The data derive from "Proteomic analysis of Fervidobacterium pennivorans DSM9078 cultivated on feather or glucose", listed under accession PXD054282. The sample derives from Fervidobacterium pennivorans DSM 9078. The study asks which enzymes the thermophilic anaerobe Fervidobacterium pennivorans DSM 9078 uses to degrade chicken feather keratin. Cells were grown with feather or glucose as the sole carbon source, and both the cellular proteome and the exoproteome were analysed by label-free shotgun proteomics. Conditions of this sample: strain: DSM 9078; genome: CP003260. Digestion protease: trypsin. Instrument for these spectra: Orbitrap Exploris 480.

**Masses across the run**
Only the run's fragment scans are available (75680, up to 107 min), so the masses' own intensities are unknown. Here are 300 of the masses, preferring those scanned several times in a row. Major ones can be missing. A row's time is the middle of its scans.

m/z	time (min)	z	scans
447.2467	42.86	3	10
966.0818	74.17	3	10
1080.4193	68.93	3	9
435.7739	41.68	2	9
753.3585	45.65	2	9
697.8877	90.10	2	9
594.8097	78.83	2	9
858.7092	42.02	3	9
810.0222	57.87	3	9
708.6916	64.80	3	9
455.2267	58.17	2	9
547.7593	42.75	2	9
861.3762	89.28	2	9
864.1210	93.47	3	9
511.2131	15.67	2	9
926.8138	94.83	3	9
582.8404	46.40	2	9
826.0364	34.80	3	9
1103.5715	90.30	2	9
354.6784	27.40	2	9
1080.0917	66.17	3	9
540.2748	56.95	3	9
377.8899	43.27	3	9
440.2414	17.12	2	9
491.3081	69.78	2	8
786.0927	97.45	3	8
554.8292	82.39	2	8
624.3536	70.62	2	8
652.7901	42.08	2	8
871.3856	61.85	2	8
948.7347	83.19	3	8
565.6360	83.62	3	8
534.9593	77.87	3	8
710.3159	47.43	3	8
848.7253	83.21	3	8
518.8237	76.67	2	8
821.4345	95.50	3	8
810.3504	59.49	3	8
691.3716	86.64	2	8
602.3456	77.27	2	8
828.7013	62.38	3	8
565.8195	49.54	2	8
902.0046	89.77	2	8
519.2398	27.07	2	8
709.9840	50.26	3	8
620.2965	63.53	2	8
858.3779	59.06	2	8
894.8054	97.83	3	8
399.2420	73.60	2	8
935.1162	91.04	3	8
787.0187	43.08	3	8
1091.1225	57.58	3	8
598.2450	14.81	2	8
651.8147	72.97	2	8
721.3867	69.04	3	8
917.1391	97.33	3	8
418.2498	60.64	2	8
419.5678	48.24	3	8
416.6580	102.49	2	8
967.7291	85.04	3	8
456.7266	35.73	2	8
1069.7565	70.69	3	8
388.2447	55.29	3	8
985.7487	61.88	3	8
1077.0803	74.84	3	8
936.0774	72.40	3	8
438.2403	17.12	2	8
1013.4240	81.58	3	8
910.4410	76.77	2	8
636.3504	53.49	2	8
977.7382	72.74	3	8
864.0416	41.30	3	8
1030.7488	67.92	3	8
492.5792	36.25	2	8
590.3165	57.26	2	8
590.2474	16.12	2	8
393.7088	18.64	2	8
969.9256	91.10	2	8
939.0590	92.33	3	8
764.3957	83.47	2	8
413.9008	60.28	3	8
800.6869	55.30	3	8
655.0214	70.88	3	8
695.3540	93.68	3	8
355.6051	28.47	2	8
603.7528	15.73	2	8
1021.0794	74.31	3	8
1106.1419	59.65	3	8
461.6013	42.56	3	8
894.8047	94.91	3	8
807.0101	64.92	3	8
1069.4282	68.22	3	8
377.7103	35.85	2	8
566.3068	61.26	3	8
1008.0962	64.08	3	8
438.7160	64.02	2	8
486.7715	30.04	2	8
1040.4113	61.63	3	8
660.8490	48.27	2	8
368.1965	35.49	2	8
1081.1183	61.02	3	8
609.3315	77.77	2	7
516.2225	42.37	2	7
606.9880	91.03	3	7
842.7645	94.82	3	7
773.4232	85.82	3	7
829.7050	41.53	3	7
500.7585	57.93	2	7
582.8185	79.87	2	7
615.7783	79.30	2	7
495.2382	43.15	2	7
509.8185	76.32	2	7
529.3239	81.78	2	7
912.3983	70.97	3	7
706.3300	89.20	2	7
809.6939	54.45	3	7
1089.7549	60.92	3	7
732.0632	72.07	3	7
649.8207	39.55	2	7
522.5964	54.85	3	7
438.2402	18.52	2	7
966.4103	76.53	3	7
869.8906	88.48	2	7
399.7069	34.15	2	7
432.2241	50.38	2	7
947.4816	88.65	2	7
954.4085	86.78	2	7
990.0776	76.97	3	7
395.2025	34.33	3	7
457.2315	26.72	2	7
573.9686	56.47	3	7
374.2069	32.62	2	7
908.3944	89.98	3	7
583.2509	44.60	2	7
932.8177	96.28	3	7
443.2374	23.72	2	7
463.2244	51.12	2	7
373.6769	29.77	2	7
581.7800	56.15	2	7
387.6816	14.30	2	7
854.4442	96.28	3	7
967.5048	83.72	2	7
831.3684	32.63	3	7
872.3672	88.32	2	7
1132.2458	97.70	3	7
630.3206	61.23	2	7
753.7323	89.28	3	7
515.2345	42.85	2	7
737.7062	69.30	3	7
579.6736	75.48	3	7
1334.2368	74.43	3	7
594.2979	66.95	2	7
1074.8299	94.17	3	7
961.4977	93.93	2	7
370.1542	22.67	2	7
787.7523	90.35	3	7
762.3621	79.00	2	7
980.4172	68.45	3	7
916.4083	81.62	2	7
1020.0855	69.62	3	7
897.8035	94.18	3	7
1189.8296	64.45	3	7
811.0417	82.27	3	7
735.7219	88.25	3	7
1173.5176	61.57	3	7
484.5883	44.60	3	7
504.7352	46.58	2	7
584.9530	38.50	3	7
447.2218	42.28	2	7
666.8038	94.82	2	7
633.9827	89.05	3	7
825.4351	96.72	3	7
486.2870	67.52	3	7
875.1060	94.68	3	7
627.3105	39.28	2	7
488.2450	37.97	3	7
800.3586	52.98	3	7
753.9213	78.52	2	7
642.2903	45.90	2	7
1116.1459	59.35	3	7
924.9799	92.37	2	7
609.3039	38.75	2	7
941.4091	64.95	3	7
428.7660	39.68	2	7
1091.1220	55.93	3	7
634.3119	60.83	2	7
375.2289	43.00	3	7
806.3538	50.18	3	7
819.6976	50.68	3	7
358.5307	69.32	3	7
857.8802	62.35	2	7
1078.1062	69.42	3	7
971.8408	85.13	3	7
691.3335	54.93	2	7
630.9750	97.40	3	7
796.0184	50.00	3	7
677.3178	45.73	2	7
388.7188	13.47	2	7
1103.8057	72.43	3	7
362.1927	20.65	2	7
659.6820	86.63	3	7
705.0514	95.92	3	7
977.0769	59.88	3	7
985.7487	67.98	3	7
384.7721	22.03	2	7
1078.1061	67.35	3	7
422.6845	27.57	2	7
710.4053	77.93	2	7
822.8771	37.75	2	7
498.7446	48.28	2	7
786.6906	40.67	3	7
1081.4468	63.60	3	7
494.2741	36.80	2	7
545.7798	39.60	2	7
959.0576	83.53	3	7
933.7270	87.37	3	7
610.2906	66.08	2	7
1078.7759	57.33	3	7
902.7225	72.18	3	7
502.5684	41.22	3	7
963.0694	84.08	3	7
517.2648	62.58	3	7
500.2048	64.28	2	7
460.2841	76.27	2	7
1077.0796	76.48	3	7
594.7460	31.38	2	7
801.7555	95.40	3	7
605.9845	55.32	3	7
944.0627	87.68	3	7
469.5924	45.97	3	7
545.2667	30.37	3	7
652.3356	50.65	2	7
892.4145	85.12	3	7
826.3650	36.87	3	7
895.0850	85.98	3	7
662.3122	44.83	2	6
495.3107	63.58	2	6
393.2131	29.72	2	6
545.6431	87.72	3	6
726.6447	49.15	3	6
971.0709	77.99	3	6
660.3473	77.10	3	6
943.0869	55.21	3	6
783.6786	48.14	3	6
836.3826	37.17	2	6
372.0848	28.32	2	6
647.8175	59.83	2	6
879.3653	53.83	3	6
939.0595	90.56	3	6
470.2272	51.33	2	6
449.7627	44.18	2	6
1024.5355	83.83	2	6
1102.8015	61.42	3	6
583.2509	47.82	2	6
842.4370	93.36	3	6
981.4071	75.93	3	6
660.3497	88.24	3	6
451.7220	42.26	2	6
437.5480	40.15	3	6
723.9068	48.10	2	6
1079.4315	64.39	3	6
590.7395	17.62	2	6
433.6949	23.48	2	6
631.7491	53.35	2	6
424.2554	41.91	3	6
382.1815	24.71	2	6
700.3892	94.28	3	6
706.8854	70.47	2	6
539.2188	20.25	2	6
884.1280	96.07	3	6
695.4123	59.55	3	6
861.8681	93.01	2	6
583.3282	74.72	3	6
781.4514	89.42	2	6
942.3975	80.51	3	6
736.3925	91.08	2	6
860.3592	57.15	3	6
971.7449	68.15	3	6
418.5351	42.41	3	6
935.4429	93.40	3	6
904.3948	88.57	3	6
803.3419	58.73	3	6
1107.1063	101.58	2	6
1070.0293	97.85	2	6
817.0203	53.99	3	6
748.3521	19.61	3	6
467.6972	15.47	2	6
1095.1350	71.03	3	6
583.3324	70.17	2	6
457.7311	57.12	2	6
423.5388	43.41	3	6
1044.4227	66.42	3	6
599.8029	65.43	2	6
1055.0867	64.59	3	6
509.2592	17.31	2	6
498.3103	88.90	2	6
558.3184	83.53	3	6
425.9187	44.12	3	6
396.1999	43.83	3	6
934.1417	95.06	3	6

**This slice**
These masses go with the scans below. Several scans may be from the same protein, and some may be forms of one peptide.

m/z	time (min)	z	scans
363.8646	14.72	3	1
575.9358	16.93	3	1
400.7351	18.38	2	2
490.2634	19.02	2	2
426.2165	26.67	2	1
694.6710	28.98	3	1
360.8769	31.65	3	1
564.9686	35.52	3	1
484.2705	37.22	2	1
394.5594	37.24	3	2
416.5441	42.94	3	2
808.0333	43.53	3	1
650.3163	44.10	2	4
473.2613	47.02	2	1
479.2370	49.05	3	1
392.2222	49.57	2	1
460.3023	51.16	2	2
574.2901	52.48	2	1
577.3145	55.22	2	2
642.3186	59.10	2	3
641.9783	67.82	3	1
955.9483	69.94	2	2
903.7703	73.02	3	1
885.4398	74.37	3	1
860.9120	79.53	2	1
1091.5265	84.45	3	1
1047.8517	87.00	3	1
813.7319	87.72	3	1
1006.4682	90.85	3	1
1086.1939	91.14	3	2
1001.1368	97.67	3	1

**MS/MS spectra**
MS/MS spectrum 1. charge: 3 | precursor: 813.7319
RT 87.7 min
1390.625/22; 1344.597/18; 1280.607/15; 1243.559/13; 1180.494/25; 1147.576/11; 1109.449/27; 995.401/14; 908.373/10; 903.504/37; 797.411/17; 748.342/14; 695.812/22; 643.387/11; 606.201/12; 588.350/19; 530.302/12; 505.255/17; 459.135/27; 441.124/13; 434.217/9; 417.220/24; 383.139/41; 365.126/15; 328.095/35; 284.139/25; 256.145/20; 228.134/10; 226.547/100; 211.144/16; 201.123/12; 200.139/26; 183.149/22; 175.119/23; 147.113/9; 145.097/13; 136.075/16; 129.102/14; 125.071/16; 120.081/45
Peak labels: immonium F = 120.081 | immonium Y = 136.075 | y1 = 175.119 | a2 = 200.139 | b2 = 228.134 | y4 = 417.220 | y5 = 530.302 | y6 = 643.387 | y8 = 903.504 | y10 = 1147.576
Top hit: NITLSDFAGGSGTADEPYLIGNAR
Assignment confidence: 90%
Protein: GLUG motif-containing protein (Ferpe_1998, H9UEV3)

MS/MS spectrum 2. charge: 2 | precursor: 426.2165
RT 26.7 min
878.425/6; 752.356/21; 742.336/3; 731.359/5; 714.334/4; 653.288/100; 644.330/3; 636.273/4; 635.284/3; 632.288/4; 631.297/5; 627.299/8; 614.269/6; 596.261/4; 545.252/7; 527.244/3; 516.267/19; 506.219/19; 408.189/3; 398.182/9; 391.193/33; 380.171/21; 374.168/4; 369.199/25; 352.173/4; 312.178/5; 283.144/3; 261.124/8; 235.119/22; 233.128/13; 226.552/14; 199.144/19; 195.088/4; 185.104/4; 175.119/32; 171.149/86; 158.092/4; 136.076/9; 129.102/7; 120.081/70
Peak labels: immonium F = 120.081 | y1-NH3 = 158.092 | a2 = 171.149 | y1 = 175.119 | b2 = 199.144 | y3-NH3 = 374.168 | y3 = 391.193 | y4 = 506.219 | y5-H2O = 635.284 | y5 = 653.288 | y6 = 752.356
Top hit: VVFDSER
Assignment confidence: 99%
Protein: GLUG motif-containing protein (Ferpe_1998, H9UEV3)

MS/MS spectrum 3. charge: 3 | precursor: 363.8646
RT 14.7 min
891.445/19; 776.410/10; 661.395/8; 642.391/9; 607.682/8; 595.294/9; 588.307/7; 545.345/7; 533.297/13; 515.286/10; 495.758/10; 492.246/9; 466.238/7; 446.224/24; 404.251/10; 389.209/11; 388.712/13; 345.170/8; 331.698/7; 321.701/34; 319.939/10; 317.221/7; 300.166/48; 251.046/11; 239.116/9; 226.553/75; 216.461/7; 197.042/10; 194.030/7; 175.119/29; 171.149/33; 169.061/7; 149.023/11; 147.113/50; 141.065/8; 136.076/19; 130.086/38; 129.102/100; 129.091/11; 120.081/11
Peak labels: y1-H2O = 129.102 | y1-NH3 = 130.086 | y1 = 147.113 | a2 = 171.149 | y3 = 317.221 | y7++ = 388.712 | y4 = 404.251 | y8++ = 446.224 | y9++ = 495.758 | y5-H2O = 515.286 | y5 = 533.297 | y6 = 661.395 | y7 = 776.410 | y8 = 891.445
Top hit: VVDDKESGLK
Assignment confidence: 99%
Protein: GLUG motif-containing protein (Ferpe_1998, H9UEV3)

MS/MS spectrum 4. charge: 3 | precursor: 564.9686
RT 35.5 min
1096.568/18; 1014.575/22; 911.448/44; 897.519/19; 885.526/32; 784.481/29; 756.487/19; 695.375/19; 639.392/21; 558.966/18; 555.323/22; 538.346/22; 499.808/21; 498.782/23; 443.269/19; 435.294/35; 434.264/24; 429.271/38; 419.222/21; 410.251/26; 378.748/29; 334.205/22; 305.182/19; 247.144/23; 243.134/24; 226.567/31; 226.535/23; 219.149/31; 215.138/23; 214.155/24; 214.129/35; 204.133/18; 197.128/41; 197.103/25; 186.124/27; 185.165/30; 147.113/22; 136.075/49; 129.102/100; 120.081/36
Peak labels: y1-H2O = 129.102 | immonium Y = 136.075 | y1 = 147.113 | y2-H2O = 186.124 | y2 = 204.133 | a2 = 214.155 | y3 = 305.182 | y4 = 419.222 | p-H2O+++ = 558.966 | y6 = 695.375 | y8 = 911.448 | y10 = 1096.568
Top hit: QLQNIGKSEYLNTGK
Assignment confidence: 99%
Protein: GLUG motif-containing protein (Ferpe_1998, H9UEV3)

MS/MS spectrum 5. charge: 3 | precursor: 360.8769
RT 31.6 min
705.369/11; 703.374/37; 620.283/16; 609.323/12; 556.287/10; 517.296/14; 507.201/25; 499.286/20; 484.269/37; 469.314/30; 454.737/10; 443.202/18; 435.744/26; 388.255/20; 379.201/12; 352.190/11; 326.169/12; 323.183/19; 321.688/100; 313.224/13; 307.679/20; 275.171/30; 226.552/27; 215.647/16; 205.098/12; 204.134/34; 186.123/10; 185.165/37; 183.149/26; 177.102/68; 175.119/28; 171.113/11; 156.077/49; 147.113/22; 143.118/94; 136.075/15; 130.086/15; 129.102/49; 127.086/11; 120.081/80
Peak labels: y1 = 175.119 | a2 = 183.149 | y3++ = 215.647 | y5++ = 321.688 | y8+++ = 323.183 | internal PID = 326.169 | y6++ = 379.201 | y7++ = 435.744 | y8++ = 484.269
Top hit: IPIDPDRVR
Assignment confidence: 99%
Protein: GLUG motif-containing protein (Ferpe_1998, H9UEV3)

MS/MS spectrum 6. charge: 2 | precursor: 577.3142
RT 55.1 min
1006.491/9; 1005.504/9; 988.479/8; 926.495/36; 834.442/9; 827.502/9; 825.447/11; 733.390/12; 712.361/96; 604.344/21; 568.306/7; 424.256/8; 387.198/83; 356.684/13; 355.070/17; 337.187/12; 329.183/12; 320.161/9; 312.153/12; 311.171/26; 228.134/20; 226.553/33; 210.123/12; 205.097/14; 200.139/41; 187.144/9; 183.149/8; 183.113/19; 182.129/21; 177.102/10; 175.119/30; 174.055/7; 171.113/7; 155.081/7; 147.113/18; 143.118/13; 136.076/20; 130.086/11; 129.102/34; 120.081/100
Peak labels: y1 = 175.119 | a2 = 200.139 | b2-H2O = 210.123 | b2 = 228.134 | b3-H2O = 311.171 | b3-NH3 = 312.153 | b3 = 329.183 | y6++ = 356.684 | y3 = 387.198 | b4-H2O = 424.256 | p-H2O++ = 568.306 | y6 = 712.361 | y7 = 825.447 | y8 = 926.495
Top hit: QVTIPIDPDR
Assignment confidence: 99%
Protein: GLUG motif-containing protein (Ferpe_1998, H9UEV3)

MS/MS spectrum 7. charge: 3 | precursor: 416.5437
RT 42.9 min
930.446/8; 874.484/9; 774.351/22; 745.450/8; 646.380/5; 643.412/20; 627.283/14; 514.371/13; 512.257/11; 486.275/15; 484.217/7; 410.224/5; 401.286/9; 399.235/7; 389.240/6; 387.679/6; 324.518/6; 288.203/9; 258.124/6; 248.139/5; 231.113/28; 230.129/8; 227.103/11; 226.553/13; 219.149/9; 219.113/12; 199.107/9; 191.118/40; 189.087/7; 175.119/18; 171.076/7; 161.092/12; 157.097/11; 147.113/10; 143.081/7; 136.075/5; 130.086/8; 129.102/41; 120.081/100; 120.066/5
Peak labels: immonium F = 120.081 | y1-H2O = 129.102 | y1-NH3 = 130.086 | y1 = 147.113 | internal VG = 157.097 | a2 = 191.118 | b2 = 219.113 | y7++ = 387.679 | y5 = 512.257 | y6 = 627.283 | y7 = 774.351 | y9 = 930.446
Top hit: AFVGVFDGNGHK
Assignment confidence: 99%
Protein: GLUG motif-containing protein (Ferpe_1998, H9UEV3)

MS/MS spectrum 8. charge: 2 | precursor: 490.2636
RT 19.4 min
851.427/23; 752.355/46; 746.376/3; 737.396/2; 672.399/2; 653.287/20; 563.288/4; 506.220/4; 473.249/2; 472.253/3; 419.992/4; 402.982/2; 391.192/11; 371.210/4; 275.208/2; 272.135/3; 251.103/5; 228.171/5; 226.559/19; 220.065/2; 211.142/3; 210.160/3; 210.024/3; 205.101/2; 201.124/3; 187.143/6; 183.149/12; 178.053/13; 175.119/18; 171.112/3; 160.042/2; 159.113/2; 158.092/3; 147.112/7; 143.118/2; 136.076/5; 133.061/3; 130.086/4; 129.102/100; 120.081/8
Relative to scan 2, the neutral mass is about 128.09 Da heavier. Recurring here: that scan's y1, y3, y4, y5 and y6.
Peak labels: immonium F = 120.081 | y1-NH3 = 158.092 | y1 = 175.119 | b2-H2O = 210.160 | b2-NH3 = 211.142 | b2 = 228.171 | y3 = 391.192 | y4 = 506.220 | y5 = 653.287 | y6 = 752.355 | y7 = 851.427
Top hit: KVVFDSER
Assignment confidence: 99%
Protein: GLUG motif-containing protein (Ferpe_1998, H9UEV3)

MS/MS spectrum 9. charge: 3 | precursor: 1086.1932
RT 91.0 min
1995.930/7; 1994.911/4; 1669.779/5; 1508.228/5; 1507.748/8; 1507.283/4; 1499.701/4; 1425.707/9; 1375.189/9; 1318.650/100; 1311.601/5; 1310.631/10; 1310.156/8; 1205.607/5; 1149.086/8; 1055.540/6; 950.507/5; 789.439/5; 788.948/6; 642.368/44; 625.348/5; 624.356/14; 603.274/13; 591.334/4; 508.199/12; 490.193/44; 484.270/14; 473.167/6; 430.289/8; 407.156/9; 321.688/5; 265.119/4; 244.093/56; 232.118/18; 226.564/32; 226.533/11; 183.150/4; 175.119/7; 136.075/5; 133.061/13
Relative to scan 5, this peptide measures about 2175.95 Da heavier. Shared peaks include scan 5's y1, y5++ and y8++.
Peak labels: immonium Y = 136.075 | y1 = 175.119 | b2 = 244.093 | internal YT = 265.119 | y5++ = 321.688 | b3 = 407.156 | y3 = 430.289 | y8++ = 484.270 | b4-H2O = 490.193 | b4 = 508.199 | y10++ = 591.334 | b5-H2O = 603.274 | y5-H2O = 624.356 | y5 = 642.368 | y14++ = 788.948 | y8-NH3 = 950.507 | y19++ = 1055.540 | y21++ = 1205.607 | y23++ = 1318.650 | y24++ = 1375.189 | y25++ = 1425.707
Top hit: DQYTIPENWSNMSNPAQVTIPIDPDRVR
Assignment confidence: 90%
Protein: GLUG motif-containing protein (Ferpe_1998, H9UEV3)

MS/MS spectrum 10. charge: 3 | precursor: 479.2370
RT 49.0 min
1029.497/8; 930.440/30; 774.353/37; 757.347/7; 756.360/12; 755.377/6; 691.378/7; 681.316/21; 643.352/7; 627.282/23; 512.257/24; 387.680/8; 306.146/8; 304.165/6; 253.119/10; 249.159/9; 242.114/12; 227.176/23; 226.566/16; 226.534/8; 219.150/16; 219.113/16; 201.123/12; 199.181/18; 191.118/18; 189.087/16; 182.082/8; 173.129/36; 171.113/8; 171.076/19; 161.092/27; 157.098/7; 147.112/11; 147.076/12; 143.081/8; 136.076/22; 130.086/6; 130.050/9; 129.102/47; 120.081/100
Relative to scan 7, this peptide measures about 188.08 Da heavier. Recurring here: scan 7's y1, y5, y6, y7, y7++ and y9.
Peak labels: immonium F = 120.081 | y1-H2O = 129.102 | y1-NH3 = 130.086 | y1 = 147.112 | internal VG = 157.098 | a2 = 161.092 | b2-H2O = 171.076 | b2 = 189.087 | internal AF-CO = 191.118 | internal AF = 219.113 | b3-H2O = 242.114 | internal FVG = 304.165 | internal SAF = 306.146 | y7++ = 387.680 | y5 = 512.257 | y6 = 627.282 | y7 = 774.353 | y9 = 930.440 | y10 = 1029.497
Top hit: TSAFVGVFDGNGHK
Assignment confidence: 99%
Protein: GLUG motif-containing protein (Ferpe_1998, H9UEV3)

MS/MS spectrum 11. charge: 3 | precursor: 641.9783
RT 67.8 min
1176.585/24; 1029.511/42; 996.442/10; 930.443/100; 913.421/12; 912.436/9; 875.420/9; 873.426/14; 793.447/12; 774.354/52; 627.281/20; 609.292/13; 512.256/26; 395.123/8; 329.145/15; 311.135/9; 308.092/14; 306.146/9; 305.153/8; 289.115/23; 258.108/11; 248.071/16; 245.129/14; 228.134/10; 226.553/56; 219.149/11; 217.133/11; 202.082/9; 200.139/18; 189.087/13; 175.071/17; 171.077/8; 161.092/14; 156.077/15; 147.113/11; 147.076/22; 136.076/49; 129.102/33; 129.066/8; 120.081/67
Compared with scan 10, the neutral mass is about 488.22 Da heavier. The peaks in common include that scan's y1, y5, y6, y7, y9 and y10.
Peak labels: immonium F = 120.081 | y1-H2O = 129.102 | a2 = 147.076 | y1 = 147.113 | internal ST-CO = 161.092 | internal ST-H2O = 171.077 | b2 = 175.071 | internal ST = 189.087 | internal NL-CO = 200.139 | internal SN = 202.082 | internal NL = 228.134 | b3 = 289.115 | internal SAF = 306.146 | y5 = 512.256 | y6 = 627.281 | y7 = 774.354 | y8 = 873.426 | y9-H2O = 912.436 | y9-NH3 = 913.421 | y9 = 930.443 | y10 = 1029.511 | y11 = 1176.585
Top hit: SSNLSTSAFVGVFDGNGHK
Assignment confidence: 99%
Protein: GLUG motif-containing protein (Ferpe_1998, H9UEV3)

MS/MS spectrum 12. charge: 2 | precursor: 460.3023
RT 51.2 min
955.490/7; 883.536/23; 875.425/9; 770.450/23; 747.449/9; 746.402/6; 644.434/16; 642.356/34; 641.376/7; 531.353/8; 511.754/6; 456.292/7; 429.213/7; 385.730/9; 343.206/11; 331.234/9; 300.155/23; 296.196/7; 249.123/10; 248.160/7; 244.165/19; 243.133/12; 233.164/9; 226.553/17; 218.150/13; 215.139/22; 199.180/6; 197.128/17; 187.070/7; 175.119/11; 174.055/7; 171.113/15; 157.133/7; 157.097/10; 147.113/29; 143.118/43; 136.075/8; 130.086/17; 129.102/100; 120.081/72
Peak labels: immonium F = 120.081 | y1-H2O = 129.102 | y1-NH3 = 130.086 | y1 = 147.113 | y2 = 218.150 | y3 = 331.234 | y5 = 531.353 | y6 = 644.434
Top hit: FKISLIAK
Assignment confidence: 99%
Protein: GLUG motif-containing protein (Ferpe_1998, H9UEV3)

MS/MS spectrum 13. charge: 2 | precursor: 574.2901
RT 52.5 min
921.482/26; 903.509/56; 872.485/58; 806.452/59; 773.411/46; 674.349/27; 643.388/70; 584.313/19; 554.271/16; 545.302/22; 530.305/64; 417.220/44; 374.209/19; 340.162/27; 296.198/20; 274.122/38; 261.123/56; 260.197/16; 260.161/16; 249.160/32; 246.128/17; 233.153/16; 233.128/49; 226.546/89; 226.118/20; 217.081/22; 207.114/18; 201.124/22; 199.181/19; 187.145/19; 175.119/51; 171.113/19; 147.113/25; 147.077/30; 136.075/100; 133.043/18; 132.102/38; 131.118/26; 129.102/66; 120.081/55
Relative to scan 1, the neutral mass is about 1291.61 Da lighter. Shared peaks include that scan's y1, y4, y5, y6 and y8.
Peak labels: immonium Y = 136.075 | y1 = 175.119 | a2 = 217.081 | internal PYL = 374.209 | y4 = 417.220 | y5 = 530.305 | y6 = 643.388 | y7 = 806.452 | y8 = 903.509
Top hit: DEPYLIGNAR
Assignment confidence: 99%
Protein: GLUG motif-containing protein (Ferpe_1998, H9UEV3)

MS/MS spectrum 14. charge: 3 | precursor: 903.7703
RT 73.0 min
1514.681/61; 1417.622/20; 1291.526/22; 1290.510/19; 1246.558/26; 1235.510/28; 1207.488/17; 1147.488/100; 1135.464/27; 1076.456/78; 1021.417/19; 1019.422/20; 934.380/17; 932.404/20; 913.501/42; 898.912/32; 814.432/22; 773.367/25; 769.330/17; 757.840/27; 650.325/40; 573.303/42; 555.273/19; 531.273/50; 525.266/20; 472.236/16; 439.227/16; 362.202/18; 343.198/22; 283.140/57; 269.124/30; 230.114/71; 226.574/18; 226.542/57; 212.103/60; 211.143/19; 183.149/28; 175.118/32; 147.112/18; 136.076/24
Peak labels: immonium Y = 136.076 | y1 = 147.112 | b2-H2O = 212.103 | b2 = 230.114 | internal PGN = 269.124 | internal PNA = 283.140 | b3 = 343.198 | y3 = 362.202 | internal QVPN = 439.227 | internal QITE = 472.236 | y4 = 525.266 | b5-H2O = 555.273 | y14++ = 757.840 | y6 = 769.330 | b7 = 814.432 | y17++ = 898.912 | b8 = 913.501 | y7 = 932.404 | y8 = 1019.422 | y9 = 1076.456 | y10 = 1147.488 | y11 = 1246.558 | y13 = 1417.622 | y14 = 1514.681
Top hit: TQITELQVPNAPGNVAGSYEDYSQK
Assignment confidence: 99%
Protein: GLUG motif-containing protein (Ferpe_1998, H9UEV3)

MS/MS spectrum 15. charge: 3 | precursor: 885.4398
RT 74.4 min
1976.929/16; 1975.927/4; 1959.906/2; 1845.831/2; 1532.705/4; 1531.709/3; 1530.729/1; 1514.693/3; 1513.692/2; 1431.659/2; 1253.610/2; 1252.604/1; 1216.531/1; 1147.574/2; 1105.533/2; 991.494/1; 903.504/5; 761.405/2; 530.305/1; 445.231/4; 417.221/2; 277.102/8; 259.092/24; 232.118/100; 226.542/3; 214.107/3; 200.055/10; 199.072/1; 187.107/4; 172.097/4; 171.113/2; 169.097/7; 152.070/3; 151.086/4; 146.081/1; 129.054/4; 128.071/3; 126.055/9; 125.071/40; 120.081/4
Relative to scan 1, the neutral mass is about 215.12 Da heavier. Shared peaks include scan 1's y4, y5, y8 and y10.
Peak labels: immonium F = 120.081 | y4 = 417.221 | y5 = 530.305 | y8 = 903.504 | y10 = 1147.574
Top hit: KSNITLSDFAGGSGTADEPYLIGNAR
Assignment confidence: 60%
Protein: GLUG motif-containing protein (Ferpe_1998, H9UEV3), if the peptide is right

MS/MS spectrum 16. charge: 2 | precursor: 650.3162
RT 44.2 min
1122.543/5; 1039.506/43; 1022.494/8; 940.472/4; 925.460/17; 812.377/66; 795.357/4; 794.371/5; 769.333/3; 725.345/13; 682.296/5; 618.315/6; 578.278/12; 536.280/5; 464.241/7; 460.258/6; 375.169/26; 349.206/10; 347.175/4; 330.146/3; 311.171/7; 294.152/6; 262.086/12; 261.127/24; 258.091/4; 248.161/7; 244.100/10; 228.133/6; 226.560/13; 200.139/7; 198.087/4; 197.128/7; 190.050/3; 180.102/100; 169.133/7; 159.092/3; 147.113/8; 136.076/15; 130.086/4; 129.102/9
Peak labels: y1-H2O = 129.102 | y1-NH3 = 130.086 | y1 = 147.113 | b2-CH4SO = 197.128 | internal NI-CO = 200.139 | internal NI = 228.133 | y2 = 248.161 | b2 = 261.127 | internal M(ox)N = 262.086 | b3-CH4SO = 311.171 | a3 = 347.175 | y3 = 349.206 | b3 = 375.169 | y4 = 464.241 | y5 = 578.278 | p-CH4SO++ = 618.315 | y6 = 725.345 | y7-H2O = 794.371 | y7-NH3 = 795.357 | y7 = 812.377 | y8 = 925.460 | y9 = 1039.506 | y10-CH4SO = 1122.543
Top hit: IM(ox)NISFNDTTK
Assignment confidence: 99%
Protein: GLUG motif-containing protein (Ferpe_1998, H9UEV3)

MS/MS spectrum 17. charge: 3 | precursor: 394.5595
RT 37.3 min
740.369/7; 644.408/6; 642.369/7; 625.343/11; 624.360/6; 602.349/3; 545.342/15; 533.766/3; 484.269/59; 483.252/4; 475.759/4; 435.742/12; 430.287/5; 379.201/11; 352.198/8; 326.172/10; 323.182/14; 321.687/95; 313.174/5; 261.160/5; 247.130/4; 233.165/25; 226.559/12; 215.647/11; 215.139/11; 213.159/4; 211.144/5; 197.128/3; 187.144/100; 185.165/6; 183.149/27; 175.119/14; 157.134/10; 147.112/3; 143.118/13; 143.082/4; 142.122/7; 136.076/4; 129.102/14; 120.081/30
Compared with scan 5, the neutral mass is about 101.05 Da heavier. The peaks in common include scan 5's y1, y3++, y5++, y6++, y7++, y8++ and y8+++.
Peak labels: y1 = 175.119 | internal IP-CO = 183.149 | a2 = 187.144 | b2-H2O = 197.128 | internal IP = 211.144 | b2 = 215.139 | y3++ = 215.647 | y5-NH3++ = 313.174 | y5++ = 321.687 | y8+++ = 323.182 | internal PID = 326.172 | y6++ = 379.201 | y3 = 430.287 | y7++ = 435.742 | y8-NH3++ = 475.759 | y8++ = 484.269 | y5-H2O = 624.360 | y5-NH3 = 625.343 | y5 = 642.369 | y6-NH3 = 740.369
Top hit: TIPIDPDRVR
Assignment confidence: 99%
Protein: GLUG motif-containing protein (Ferpe_1998, H9UEV3)

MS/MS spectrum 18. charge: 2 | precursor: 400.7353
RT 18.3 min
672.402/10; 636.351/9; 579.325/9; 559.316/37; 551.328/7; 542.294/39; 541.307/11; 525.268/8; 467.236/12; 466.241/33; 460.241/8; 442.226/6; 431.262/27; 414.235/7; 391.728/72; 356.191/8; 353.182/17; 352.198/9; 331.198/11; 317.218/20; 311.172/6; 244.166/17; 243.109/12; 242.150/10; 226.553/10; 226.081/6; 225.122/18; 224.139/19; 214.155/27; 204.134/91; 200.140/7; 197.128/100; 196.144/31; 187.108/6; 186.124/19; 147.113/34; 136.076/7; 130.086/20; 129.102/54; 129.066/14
Peak labels: y1-H2O = 129.102 | y1-NH3 = 130.086 | y1 = 147.113 | y2-H2O = 186.124 | y2-NH3 = 187.108 | y2 = 204.134 | a2 = 214.155 | b2-H2O = 224.139 | b2-NH3 = 225.122 | b2 = 242.150 | internal QN = 243.109 | y3 = 317.218 | b3-H2O = 352.198 | b3-NH3 = 353.182 | internal LQN = 356.191 | p-H2O++ = 391.728 | y4-NH3 = 414.235 | y4 = 431.262 | b4-H2O = 466.241 | y5-NH3 = 542.294 | y5 = 559.316 | b5-H2O = 579.325 | b6-H2O = 636.351 | y6 = 672.402
Top hit: QLQNIGK
Assignment confidence: 99%
Protein: GLUG motif-containing protein (Ferpe_1998, H9UEV3)

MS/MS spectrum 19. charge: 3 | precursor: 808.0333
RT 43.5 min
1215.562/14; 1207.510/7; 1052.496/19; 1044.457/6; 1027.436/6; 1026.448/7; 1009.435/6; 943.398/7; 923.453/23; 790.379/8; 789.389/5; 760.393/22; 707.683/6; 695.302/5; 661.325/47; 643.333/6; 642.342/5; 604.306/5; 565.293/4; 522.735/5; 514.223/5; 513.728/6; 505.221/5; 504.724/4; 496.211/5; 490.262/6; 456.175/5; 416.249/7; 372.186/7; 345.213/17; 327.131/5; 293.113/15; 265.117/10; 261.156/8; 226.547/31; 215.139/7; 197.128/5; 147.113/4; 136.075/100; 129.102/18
Peak labels: y1-H2O = 129.102 | immonium Y = 136.075 | y1 = 147.113 | a2 = 215.139 | y2 = 261.156 | internal TY = 265.117 | internal YE = 293.113 | internal YY = 327.131 | y3-NH3 = 372.186 | internal YYE = 456.175 | y4 = 490.262 | b9-H2O++ = 513.728 | b9-NH3++ = 514.223 | b9++ = 522.735 | y5 = 604.306 | y6 = 661.325 | y7 = 760.393 | y8 = 923.453 | b8 = 943.398 | y17++ = 1026.448 | b9-NH3 = 1027.436 | b9 = 1044.457 | y9 = 1052.496 | b10 = 1207.510 | y10 = 1215.562
Top hit: ELKDNDNNTYYEYVGNTQNK
Assignment confidence: 99%
Protein: GLUG motif-containing protein (Ferpe_1998, H9UEV3)

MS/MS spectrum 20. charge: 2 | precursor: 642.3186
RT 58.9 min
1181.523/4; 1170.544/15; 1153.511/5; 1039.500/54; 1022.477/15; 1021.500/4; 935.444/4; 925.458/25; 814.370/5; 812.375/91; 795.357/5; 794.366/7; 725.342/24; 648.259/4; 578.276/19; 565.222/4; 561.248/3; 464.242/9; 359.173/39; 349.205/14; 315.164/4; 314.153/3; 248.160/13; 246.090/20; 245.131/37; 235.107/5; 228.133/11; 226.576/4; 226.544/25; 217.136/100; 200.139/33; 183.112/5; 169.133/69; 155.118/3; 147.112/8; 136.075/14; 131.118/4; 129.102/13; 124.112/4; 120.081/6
Relative to scan 16, this peptide measures about 16.00 Da lighter. Shared peaks include that scan's y1, y2, y3, y5, y6, y7, y8 and y9. Moved by the same mass: scan 16's b2 to 245.131, b3 to 359.173.
Peak labels: immonium F = 120.081 | y1-H2O = 129.102 | y1 = 147.112 | internal NI-CO = 200.139 | a2 = 217.136 | internal NI = 228.133 | internal SF = 235.107 | b2 = 245.131 | internal MN = 246.090 | y2 = 248.160 | internal NIS = 315.164 | y3 = 349.205 | b3 = 359.173 | y5-NH3 = 561.248 | y5 = 578.276 | y6 = 725.342 | y7-H2O = 794.366 | y7 = 812.375 | y8 = 925.458 | y9-H2O = 1021.500 | y9-NH3 = 1022.477 | y9 = 1039.500 | y10-NH3 = 1153.511 | y10 = 1170.544
Top hit: IMNISFNDTTK
Assignment confidence: 99%
Protein: GLUG motif-containing protein (Ferpe_1998, H9UEV3)

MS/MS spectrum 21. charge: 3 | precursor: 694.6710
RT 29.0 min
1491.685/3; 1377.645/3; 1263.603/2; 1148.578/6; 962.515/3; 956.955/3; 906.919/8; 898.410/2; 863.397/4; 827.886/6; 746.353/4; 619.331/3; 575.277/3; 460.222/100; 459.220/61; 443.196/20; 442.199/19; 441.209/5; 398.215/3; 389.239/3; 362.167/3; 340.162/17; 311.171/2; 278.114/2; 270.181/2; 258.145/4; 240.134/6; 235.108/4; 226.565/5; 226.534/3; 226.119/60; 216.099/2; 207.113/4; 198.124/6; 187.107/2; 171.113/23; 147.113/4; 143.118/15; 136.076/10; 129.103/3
Peak labels: y1-H2O = 129.103 | immonium Y = 136.076 | a2 = 143.118 | y1 = 147.113 | b2 = 171.113 | y2-H2O = 258.145 | b3 = 270.181 | y3 = 389.239 | y5 = 619.331 | y13++ = 746.353 | y14++ = 827.886 | y15++ = 863.397 | y16-NH3++ = 898.410 | y16++ = 906.919 | y8 = 962.515 | y10 = 1148.578 | y11 = 1263.603 | y12 = 1377.645 | y13 = 1491.685
Top hit: VAVSAYNNDGESQKTELEK
Assignment confidence: 99%
Protein: GLUG motif-containing protein (Ferpe_1998, H9UEV3)

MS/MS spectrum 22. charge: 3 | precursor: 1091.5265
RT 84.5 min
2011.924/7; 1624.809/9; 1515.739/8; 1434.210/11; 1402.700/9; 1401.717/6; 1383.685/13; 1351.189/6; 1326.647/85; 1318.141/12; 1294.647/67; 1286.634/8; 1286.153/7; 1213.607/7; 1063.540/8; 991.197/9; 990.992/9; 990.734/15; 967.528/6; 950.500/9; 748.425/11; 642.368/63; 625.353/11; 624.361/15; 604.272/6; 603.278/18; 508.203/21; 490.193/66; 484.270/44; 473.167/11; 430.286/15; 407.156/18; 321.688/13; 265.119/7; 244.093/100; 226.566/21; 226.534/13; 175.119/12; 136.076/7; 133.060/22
Against scan 9, the neutral mass is about 16.00 Da heavier. The peaks in common include scan 9's b2, b3, b4, y1, y3, y5, y5++ and y8++. Moved by the same mass, divided by the ion's charge: that scan's y19++ to 1063.540, y21++ to 1213.607, y23++ to 1326.647.
Peak labels: immonium Y = 136.076 | y1 = 175.119 | b2 = 244.093 | internal YT = 265.119 | y5++ = 321.688 | b3 = 407.156 | y3 = 430.286 | y8++ = 484.270 | b4-H2O = 490.193 | b4 = 508.203 | b5-H2O = 603.278 | y5-H2O = 624.361 | y5 = 642.368 | y8-NH3 = 950.500 | y8 = 967.528 | y19++ = 1063.540 | y21++ = 1213.607 | y23-CH4SO++ = 1294.647 | y23-NH3++ = 1318.141 | y23++ = 1326.647
Top hit: DQYTIPENWSNM(ox)SNPAQVTIPIDPDRVR
Assignment confidence: 90%
Protein: GLUG motif-containing protein (Ferpe_1998, H9UEV3)

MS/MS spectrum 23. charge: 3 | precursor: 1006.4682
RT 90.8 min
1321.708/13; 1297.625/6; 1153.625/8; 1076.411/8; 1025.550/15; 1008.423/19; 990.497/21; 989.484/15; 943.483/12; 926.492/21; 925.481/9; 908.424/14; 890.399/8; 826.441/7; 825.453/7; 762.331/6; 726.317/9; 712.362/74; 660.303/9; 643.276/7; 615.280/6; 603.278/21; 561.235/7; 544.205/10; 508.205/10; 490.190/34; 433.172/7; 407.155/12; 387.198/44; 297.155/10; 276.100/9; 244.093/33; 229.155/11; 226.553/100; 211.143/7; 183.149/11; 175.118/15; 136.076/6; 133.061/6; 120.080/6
Compared with scan 22, the neutral mass is about 255.17 Da lighter. Shared peaks include that scan's b2, b3, b4 and y1. Shifted by that mass: that scan's y5 to 387.198 (y3 here), y8 to 712.362 (y6 here).
Peak labels: immonium Y = 136.076 | y1 = 175.118 | internal IP-CO = 183.149 | internal IP = 211.143 | b2 = 244.093 | internal PAQ = 297.155 | y3 = 387.198 | b3 = 407.155 | b4-H2O = 490.190 | b4 = 508.205 | b5-H2O = 603.278 | y6 = 712.362 | y7 = 825.453 | y8 = 926.492 | y9 = 1025.550 | y10 = 1153.625 | y23-NH3++ = 1297.625 | y12 = 1321.708
Top hit: DQYTIPENWSNM(ox)SNPAQVTIPIDPDR
Assignment confidence: 90%
Protein: GLUG motif-containing protein (Ferpe_1998, H9UEV3)

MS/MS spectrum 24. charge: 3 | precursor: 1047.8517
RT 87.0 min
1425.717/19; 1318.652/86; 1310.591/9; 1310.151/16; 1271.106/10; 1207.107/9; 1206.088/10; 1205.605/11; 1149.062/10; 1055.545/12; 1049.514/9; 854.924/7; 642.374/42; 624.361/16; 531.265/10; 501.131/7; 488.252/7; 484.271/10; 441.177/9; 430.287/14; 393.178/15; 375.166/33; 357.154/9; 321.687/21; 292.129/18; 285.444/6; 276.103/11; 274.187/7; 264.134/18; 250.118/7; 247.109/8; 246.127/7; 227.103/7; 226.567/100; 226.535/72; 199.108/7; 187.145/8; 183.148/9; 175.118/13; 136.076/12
Against scan 9, this peptide measures about 115.02 Da lighter. The peaks in common include scan 9's y3, y5, y5++, y8++, y19++, y21++, y23++ and y25++. Shifted by that mass: that scan's b3 to 292.129 (b2 here), b4 to 393.178 (b3 here).
Peak labels: immonium Y = 136.076 | y1 = 175.118 | internal PE-CO = 199.108 | internal PE = 227.103 | a2 = 264.134 | y2 = 274.187 | b2 = 292.129 | y5++ = 321.687 | b3-H2O = 375.166 | b3 = 393.178 | y3 = 430.287 | y8++ = 484.271 | b4-H2O = 488.252 | y5-H2O = 624.361 | y5 = 642.374 | y19++ = 1055.545 | y21++ = 1205.605 | y23-NH3++ = 1310.151 | y23++ = 1318.652 | y25++ = 1425.717
Top hit: QYTIPENWSNMSNPAQVTIPIDPDRVR
Assignment confidence: 90%
Protein: GLUG motif-containing protein (Ferpe_1998, H9UEV3)

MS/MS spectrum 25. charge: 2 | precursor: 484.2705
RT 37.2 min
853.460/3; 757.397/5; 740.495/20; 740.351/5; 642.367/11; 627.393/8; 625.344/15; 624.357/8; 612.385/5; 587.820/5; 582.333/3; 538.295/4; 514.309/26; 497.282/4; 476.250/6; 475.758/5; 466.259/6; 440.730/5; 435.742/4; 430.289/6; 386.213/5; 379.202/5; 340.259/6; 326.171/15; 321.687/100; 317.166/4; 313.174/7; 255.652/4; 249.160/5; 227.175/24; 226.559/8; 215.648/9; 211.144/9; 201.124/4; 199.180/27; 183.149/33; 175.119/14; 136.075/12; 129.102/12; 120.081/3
Compared with scan 5, this peptide measures about 113.08 Da lighter. Recurring here: that scan's y1, y5++, y6++ and y7++.
Peak labels: y1 = 175.119 | a2 = 183.149 | b2 = 211.144 | y5-NH3++ = 313.174 | y5++ = 321.687 | b3 = 326.171 | y6++ = 379.202 | y3 = 430.289 | y7++ = 435.742 | p-NH3++ = 475.758 | y5-H2O = 624.357 | y5-NH3 = 625.344 | y5 = 642.367 | y6 = 757.397 | y7-NH3 = 853.460
Top hit: PIDPDRVR
Assignment confidence: 99%
Protein: GLUG motif-containing protein (Ferpe_1998, H9UEV3)

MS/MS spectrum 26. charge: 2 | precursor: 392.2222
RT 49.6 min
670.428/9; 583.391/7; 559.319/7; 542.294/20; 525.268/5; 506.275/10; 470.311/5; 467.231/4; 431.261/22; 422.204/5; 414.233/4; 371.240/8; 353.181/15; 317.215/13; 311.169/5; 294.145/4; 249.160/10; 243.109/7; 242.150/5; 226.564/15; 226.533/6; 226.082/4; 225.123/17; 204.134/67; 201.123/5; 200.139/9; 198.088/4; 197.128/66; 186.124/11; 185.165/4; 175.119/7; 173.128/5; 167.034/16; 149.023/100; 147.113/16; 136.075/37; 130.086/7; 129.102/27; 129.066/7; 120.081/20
Relative to scan 18, the neutral mass is about 17.03 Da lighter. Recurring here: scan 18's y1, y2, y3, y4 and y5. Moved by the same mass: scan 18's b2 to 225.123.
Peak labels: y1-H2O = 129.102 | y1-NH3 = 130.086 | y1 = 147.113 | y2-H2O = 186.124 | a2 = 197.128 | y2 = 204.134 | b2 = 225.123 | internal LQ = 242.150 | internal QN = 243.109 | y3 = 317.215 | b3 = 353.181 | y4-NH3 = 414.233 | y4 = 431.261 | y5-NH3 = 542.294 | y5 = 559.319
Top hit: (pyro)-QLQNIGK
Assignment confidence: 99%
Protein: GLUG motif-containing protein (Ferpe_1998, H9UEV3)

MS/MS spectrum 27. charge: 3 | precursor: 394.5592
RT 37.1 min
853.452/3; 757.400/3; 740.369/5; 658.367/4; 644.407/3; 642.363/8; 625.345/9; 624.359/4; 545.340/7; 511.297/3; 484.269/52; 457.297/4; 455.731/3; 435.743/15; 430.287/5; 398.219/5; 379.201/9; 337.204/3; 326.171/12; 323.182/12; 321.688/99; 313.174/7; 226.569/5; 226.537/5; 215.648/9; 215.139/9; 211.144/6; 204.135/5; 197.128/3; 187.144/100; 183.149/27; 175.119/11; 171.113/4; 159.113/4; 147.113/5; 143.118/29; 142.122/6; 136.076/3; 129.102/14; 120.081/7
Same precursor as scan 17 and at about the same time. The peaks in common include that scan's y3, y3++, y5, y5++, y6++, y7++, y8++ and y8+++.
Peak labels: y1 = 175.119 | internal IP-CO = 183.149 | a2 = 187.144 | b2-H2O = 197.128 | internal IP = 211.144 | b2 = 215.139 | y3++ = 215.648 | y5-NH3++ = 313.174 | y5++ = 321.688 | y8+++ = 323.182 | internal PID = 326.171 | y6++ = 379.201 | y3 = 430.287 | y7++ = 435.743 | y8++ = 484.269 | y5-H2O = 624.359 | y5-NH3 = 625.345 | y5 = 642.363 | y6-NH3 = 740.369 | y6 = 757.400 | y7-NH3 = 853.452
Top hit: TIPIDPDRVR
Assignment confidence: 99%
Protein: GLUG motif-containing protein (Ferpe_1998, H9UEV3)

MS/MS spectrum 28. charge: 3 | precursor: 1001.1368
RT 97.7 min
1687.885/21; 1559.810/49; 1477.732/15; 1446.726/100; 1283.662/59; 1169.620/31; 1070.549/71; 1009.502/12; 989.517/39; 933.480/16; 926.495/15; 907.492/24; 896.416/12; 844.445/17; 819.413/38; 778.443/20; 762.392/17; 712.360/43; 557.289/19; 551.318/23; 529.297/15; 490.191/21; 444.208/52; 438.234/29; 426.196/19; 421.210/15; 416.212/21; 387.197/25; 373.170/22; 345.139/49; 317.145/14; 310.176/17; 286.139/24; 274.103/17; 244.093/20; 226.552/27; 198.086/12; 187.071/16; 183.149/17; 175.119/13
Relative to scan 23, the neutral mass is about 15.99 Da lighter. The peaks in common include scan 23's b2, y1, y3, y6 and y8.
Peak labels: y1 = 175.119 | b2 = 244.093 | y3 = 387.197 | b4-H2O = 490.191 | y6 = 712.360 | y8 = 926.495
Top hit: DQYTIPENWSNMSNPAQVTIPIDPDR
Assignment confidence: 60%
Protein: GLUG motif-containing protein (Ferpe_1998, H9UEV3), if the peptide is right

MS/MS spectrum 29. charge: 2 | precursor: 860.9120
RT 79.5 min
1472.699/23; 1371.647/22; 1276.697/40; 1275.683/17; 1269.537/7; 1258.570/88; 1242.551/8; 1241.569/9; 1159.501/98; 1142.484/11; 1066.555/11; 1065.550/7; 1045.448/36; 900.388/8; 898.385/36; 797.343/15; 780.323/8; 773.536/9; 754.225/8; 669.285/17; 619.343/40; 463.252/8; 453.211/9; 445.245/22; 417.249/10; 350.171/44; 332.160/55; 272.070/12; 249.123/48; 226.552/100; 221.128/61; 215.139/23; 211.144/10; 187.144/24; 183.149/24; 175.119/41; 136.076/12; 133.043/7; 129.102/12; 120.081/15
Peak labels: immonium F = 120.081 | immonium Y = 136.076 | y1 = 175.119 | internal TI-CO = 187.144 | internal TI = 215.139 | a2 = 221.128 | b2 = 249.123 | b3-H2O = 332.160 | b3 = 350.171 | b4-H2O = 445.245 | y3 = 453.211 | b4 = 463.252 | y5 = 669.285 | y6-NH3 = 780.323 | y6 = 797.343 | y7 = 898.385 | y8 = 1045.448 | y9-NH3 = 1142.484 | y9 = 1159.501 | y10 = 1258.570 | y11 = 1371.647 | y12 = 1472.699
Top hit: TFTIVNFTQSEYDR
Assignment confidence: 99%
Protein: GLUG motif-containing protein (Ferpe_1998, H9UEV3)

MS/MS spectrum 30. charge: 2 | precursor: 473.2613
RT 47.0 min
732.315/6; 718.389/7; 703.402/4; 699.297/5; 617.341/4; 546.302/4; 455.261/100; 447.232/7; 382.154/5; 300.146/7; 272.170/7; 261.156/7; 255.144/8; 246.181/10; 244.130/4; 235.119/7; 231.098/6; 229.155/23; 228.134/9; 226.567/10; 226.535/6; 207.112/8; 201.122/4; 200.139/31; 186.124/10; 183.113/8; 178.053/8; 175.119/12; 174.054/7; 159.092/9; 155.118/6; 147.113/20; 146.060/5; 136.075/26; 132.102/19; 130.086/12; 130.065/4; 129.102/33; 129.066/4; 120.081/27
Peak labels: y1-H2O = 129.102 | y1-NH3 = 130.086 | y1 = 147.113 | immonium W = 159.092 | a2 = 200.139 | b2 = 228.134 | y2-NH3 = 244.130 | y2 = 261.156 | y3 = 447.232 | y4 = 546.302 | y5 = 617.341 | y6 = 718.389
Top hit: NLTAVWNK
Assignment confidence: 99%
Protein: GLUG motif-containing protein (Ferpe_1998, H9UEV3)

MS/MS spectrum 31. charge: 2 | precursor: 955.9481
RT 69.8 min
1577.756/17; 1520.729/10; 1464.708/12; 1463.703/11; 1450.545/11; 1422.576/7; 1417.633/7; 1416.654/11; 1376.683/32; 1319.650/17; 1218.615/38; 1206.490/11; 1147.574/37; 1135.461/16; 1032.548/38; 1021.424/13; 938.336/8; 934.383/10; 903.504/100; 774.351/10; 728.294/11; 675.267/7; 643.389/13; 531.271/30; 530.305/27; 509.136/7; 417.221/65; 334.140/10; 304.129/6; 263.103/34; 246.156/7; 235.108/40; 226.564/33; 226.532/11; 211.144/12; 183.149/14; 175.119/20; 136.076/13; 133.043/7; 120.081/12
Relative to scan 1, the neutral mass is about 528.29 Da lighter. Shared peaks include scan 1's y1, y4, y5, y6, y8 and y10.
Peak labels: immonium F = 120.081 | immonium Y = 136.076 | y1 = 175.119 | a2 = 235.108 | y2 = 246.156 | b2 = 263.103 | b3 = 334.140 | y4 = 417.221 | y5 = 530.305 | y6 = 643.389 | b8-H2O = 675.267 | y8 = 903.504 | y9 = 1032.548 | y10 = 1147.574 | y11 = 1218.615 | y12 = 1319.650 | y13 = 1376.683 | y14 = 1463.703 | y14 isotope = 1464.708 | y15 = 1520.729 | y16 = 1577.756
Top hit: DFAGGSGTADEPYLIGNAR
Assignment confidence: 99%
Protein: GLUG motif-containing protein (Ferpe_1998, H9UEV3)

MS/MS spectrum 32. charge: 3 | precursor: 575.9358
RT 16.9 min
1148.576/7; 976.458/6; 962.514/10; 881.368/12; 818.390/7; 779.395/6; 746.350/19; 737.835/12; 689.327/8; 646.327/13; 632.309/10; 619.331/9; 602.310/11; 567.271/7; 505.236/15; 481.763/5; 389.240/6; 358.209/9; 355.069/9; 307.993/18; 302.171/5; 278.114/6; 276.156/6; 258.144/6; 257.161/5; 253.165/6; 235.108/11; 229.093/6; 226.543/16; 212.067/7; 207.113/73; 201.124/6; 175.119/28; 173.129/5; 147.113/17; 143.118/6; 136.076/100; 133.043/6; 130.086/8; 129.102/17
Against scan 21, this peptide measures about 356.21 Da lighter. Shared peaks include scan 21's y1, y3, y5, y8, y10 and y13++.
Peak labels: y1-H2O = 129.102 | y1-NH3 = 130.086 | immonium Y = 136.076 | y1 = 147.113 | a2 = 207.113 | internal NN = 229.093 | b2 = 235.108 | internal QK = 257.161 | y2-H2O = 258.144 | y2 = 276.156 | internal YN = 278.114 | internal QKT = 358.209 | y3 = 389.240 | y8++ = 481.763 | y5-NH3 = 602.310 | y5 = 619.331 | y11++ = 632.309 | y12++ = 689.327 | y13-NH3++ = 737.835 | y13++ = 746.350 | y8 = 962.514 | y10 = 1148.576
Top hit: AYNNDGESQKTELEK
Assignment confidence: 99%
Protein: GLUG motif-containing protein (Ferpe_1998, H9UEV3)

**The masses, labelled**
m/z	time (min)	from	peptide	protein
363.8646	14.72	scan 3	VVDDKESGLK	GLUG motif-containing protein (H9UEV3)
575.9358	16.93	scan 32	AYNNDGESQKTELEK	GLUG motif-containing protein (H9UEV3)
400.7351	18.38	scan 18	QLQNIGK	GLUG motif-containing protein (H9UEV3)
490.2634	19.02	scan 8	KVVFDSER	GLUG motif-containing protein (H9UEV3)
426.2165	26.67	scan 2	VVFDSER	GLUG motif-containing protein (H9UEV3)
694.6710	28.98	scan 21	VAVSAYNNDGESQKTELEK	GLUG motif-containing protein (H9UEV3)
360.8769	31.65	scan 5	IPIDPDRVR	GLUG motif-containing protein (H9UEV3)
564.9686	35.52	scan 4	QLQNIGKSEYLNTGK	GLUG motif-containing protein (H9UEV3)
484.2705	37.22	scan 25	PIDPDRVR	GLUG motif-containing protein (H9UEV3)
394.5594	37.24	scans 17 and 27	TIPIDPDRVR	GLUG motif-containing protein (H9UEV3)
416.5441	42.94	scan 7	AFVGVFDGNGHK	GLUG motif-containing protein (H9UEV3)
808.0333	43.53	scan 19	ELKDNDNNTYYEYVGNTQNK	GLUG motif-containing protein (H9UEV3)
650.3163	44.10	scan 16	IM(ox)NISFNDTTK	GLUG motif-containing protein (H9UEV3)
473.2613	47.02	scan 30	NLTAVWNK	GLUG motif-containing protein (H9UEV3)
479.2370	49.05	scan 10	TSAFVGVFDGNGHK	GLUG motif-containing protein (H9UEV3)
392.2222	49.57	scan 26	(pyro)-QLQNIGK	GLUG motif-containing protein (H9UEV3)
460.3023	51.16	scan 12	FKISLIAK	GLUG motif-containing protein (H9UEV3)
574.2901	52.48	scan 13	DEPYLIGNAR	GLUG motif-containing protein (H9UEV3)
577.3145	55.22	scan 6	QVTIPIDPDR	GLUG motif-containing protein (H9UEV3)
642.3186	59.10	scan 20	IMNISFNDTTK	GLUG motif-containing protein (H9UEV3)
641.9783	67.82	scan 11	SSNLSTSAFVGVFDGNGHK	GLUG motif-containing protein (H9UEV3)
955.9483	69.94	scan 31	DFAGGSGTADEPYLIGNAR	GLUG motif-containing protein (H9UEV3)
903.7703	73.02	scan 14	TQITELQVPNAPGNVAGSYEDYSQK	GLUG motif-containing protein (H9UEV3)
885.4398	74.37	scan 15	KSNITLSDFAGGSGTADEPYLIGNAR (uncertain)	GLUG motif-containing protein (H9UEV3), if the peptide is right
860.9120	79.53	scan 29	TFTIVNFTQSEYDR	GLUG motif-containing protein (H9UEV3)
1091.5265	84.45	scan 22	DQYTIPENWSNM(ox)SNPAQVTIPIDPDRVR	GLUG motif-containing protein (H9UEV3)
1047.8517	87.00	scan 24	QYTIPENWSNMSNPAQVTIPIDPDRVR	GLUG motif-containing protein (H9UEV3)
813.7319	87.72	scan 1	NITLSDFAGGSGTADEPYLIGNAR	GLUG motif-containing protein (H9UEV3)
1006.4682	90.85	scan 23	DQYTIPENWSNM(ox)SNPAQVTIPIDPDR	GLUG motif-containing protein (H9UEV3)
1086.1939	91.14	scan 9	DQYTIPENWSNMSNPAQVTIPIDPDRVR	GLUG motif-containing protein (H9UEV3)
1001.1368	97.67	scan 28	DQYTIPENWSNMSNPAQVTIPIDPDR (uncertain)	GLUG motif-containing protein (H9UEV3), if the peptide is right

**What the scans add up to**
- Scans 1, 2, 3, 4, 5, 6, 7, 8, 9, 10, 11, 12, 13, 14, 16, 17, 18, 19, 20, 21, 22, 23, 24, 25, 26, 27, 29, 30, 31 and 32: 26 peptides of GLUG motif-containing protein (Ferpe_1998, H9UEV3). These scans cover residues 195-230, 235-242, 264-271, 294-327, 336-345, 350-374, 428-446, 448-486 and 508-537 of its 785 residues. Scans 15 and 28 may belong here too.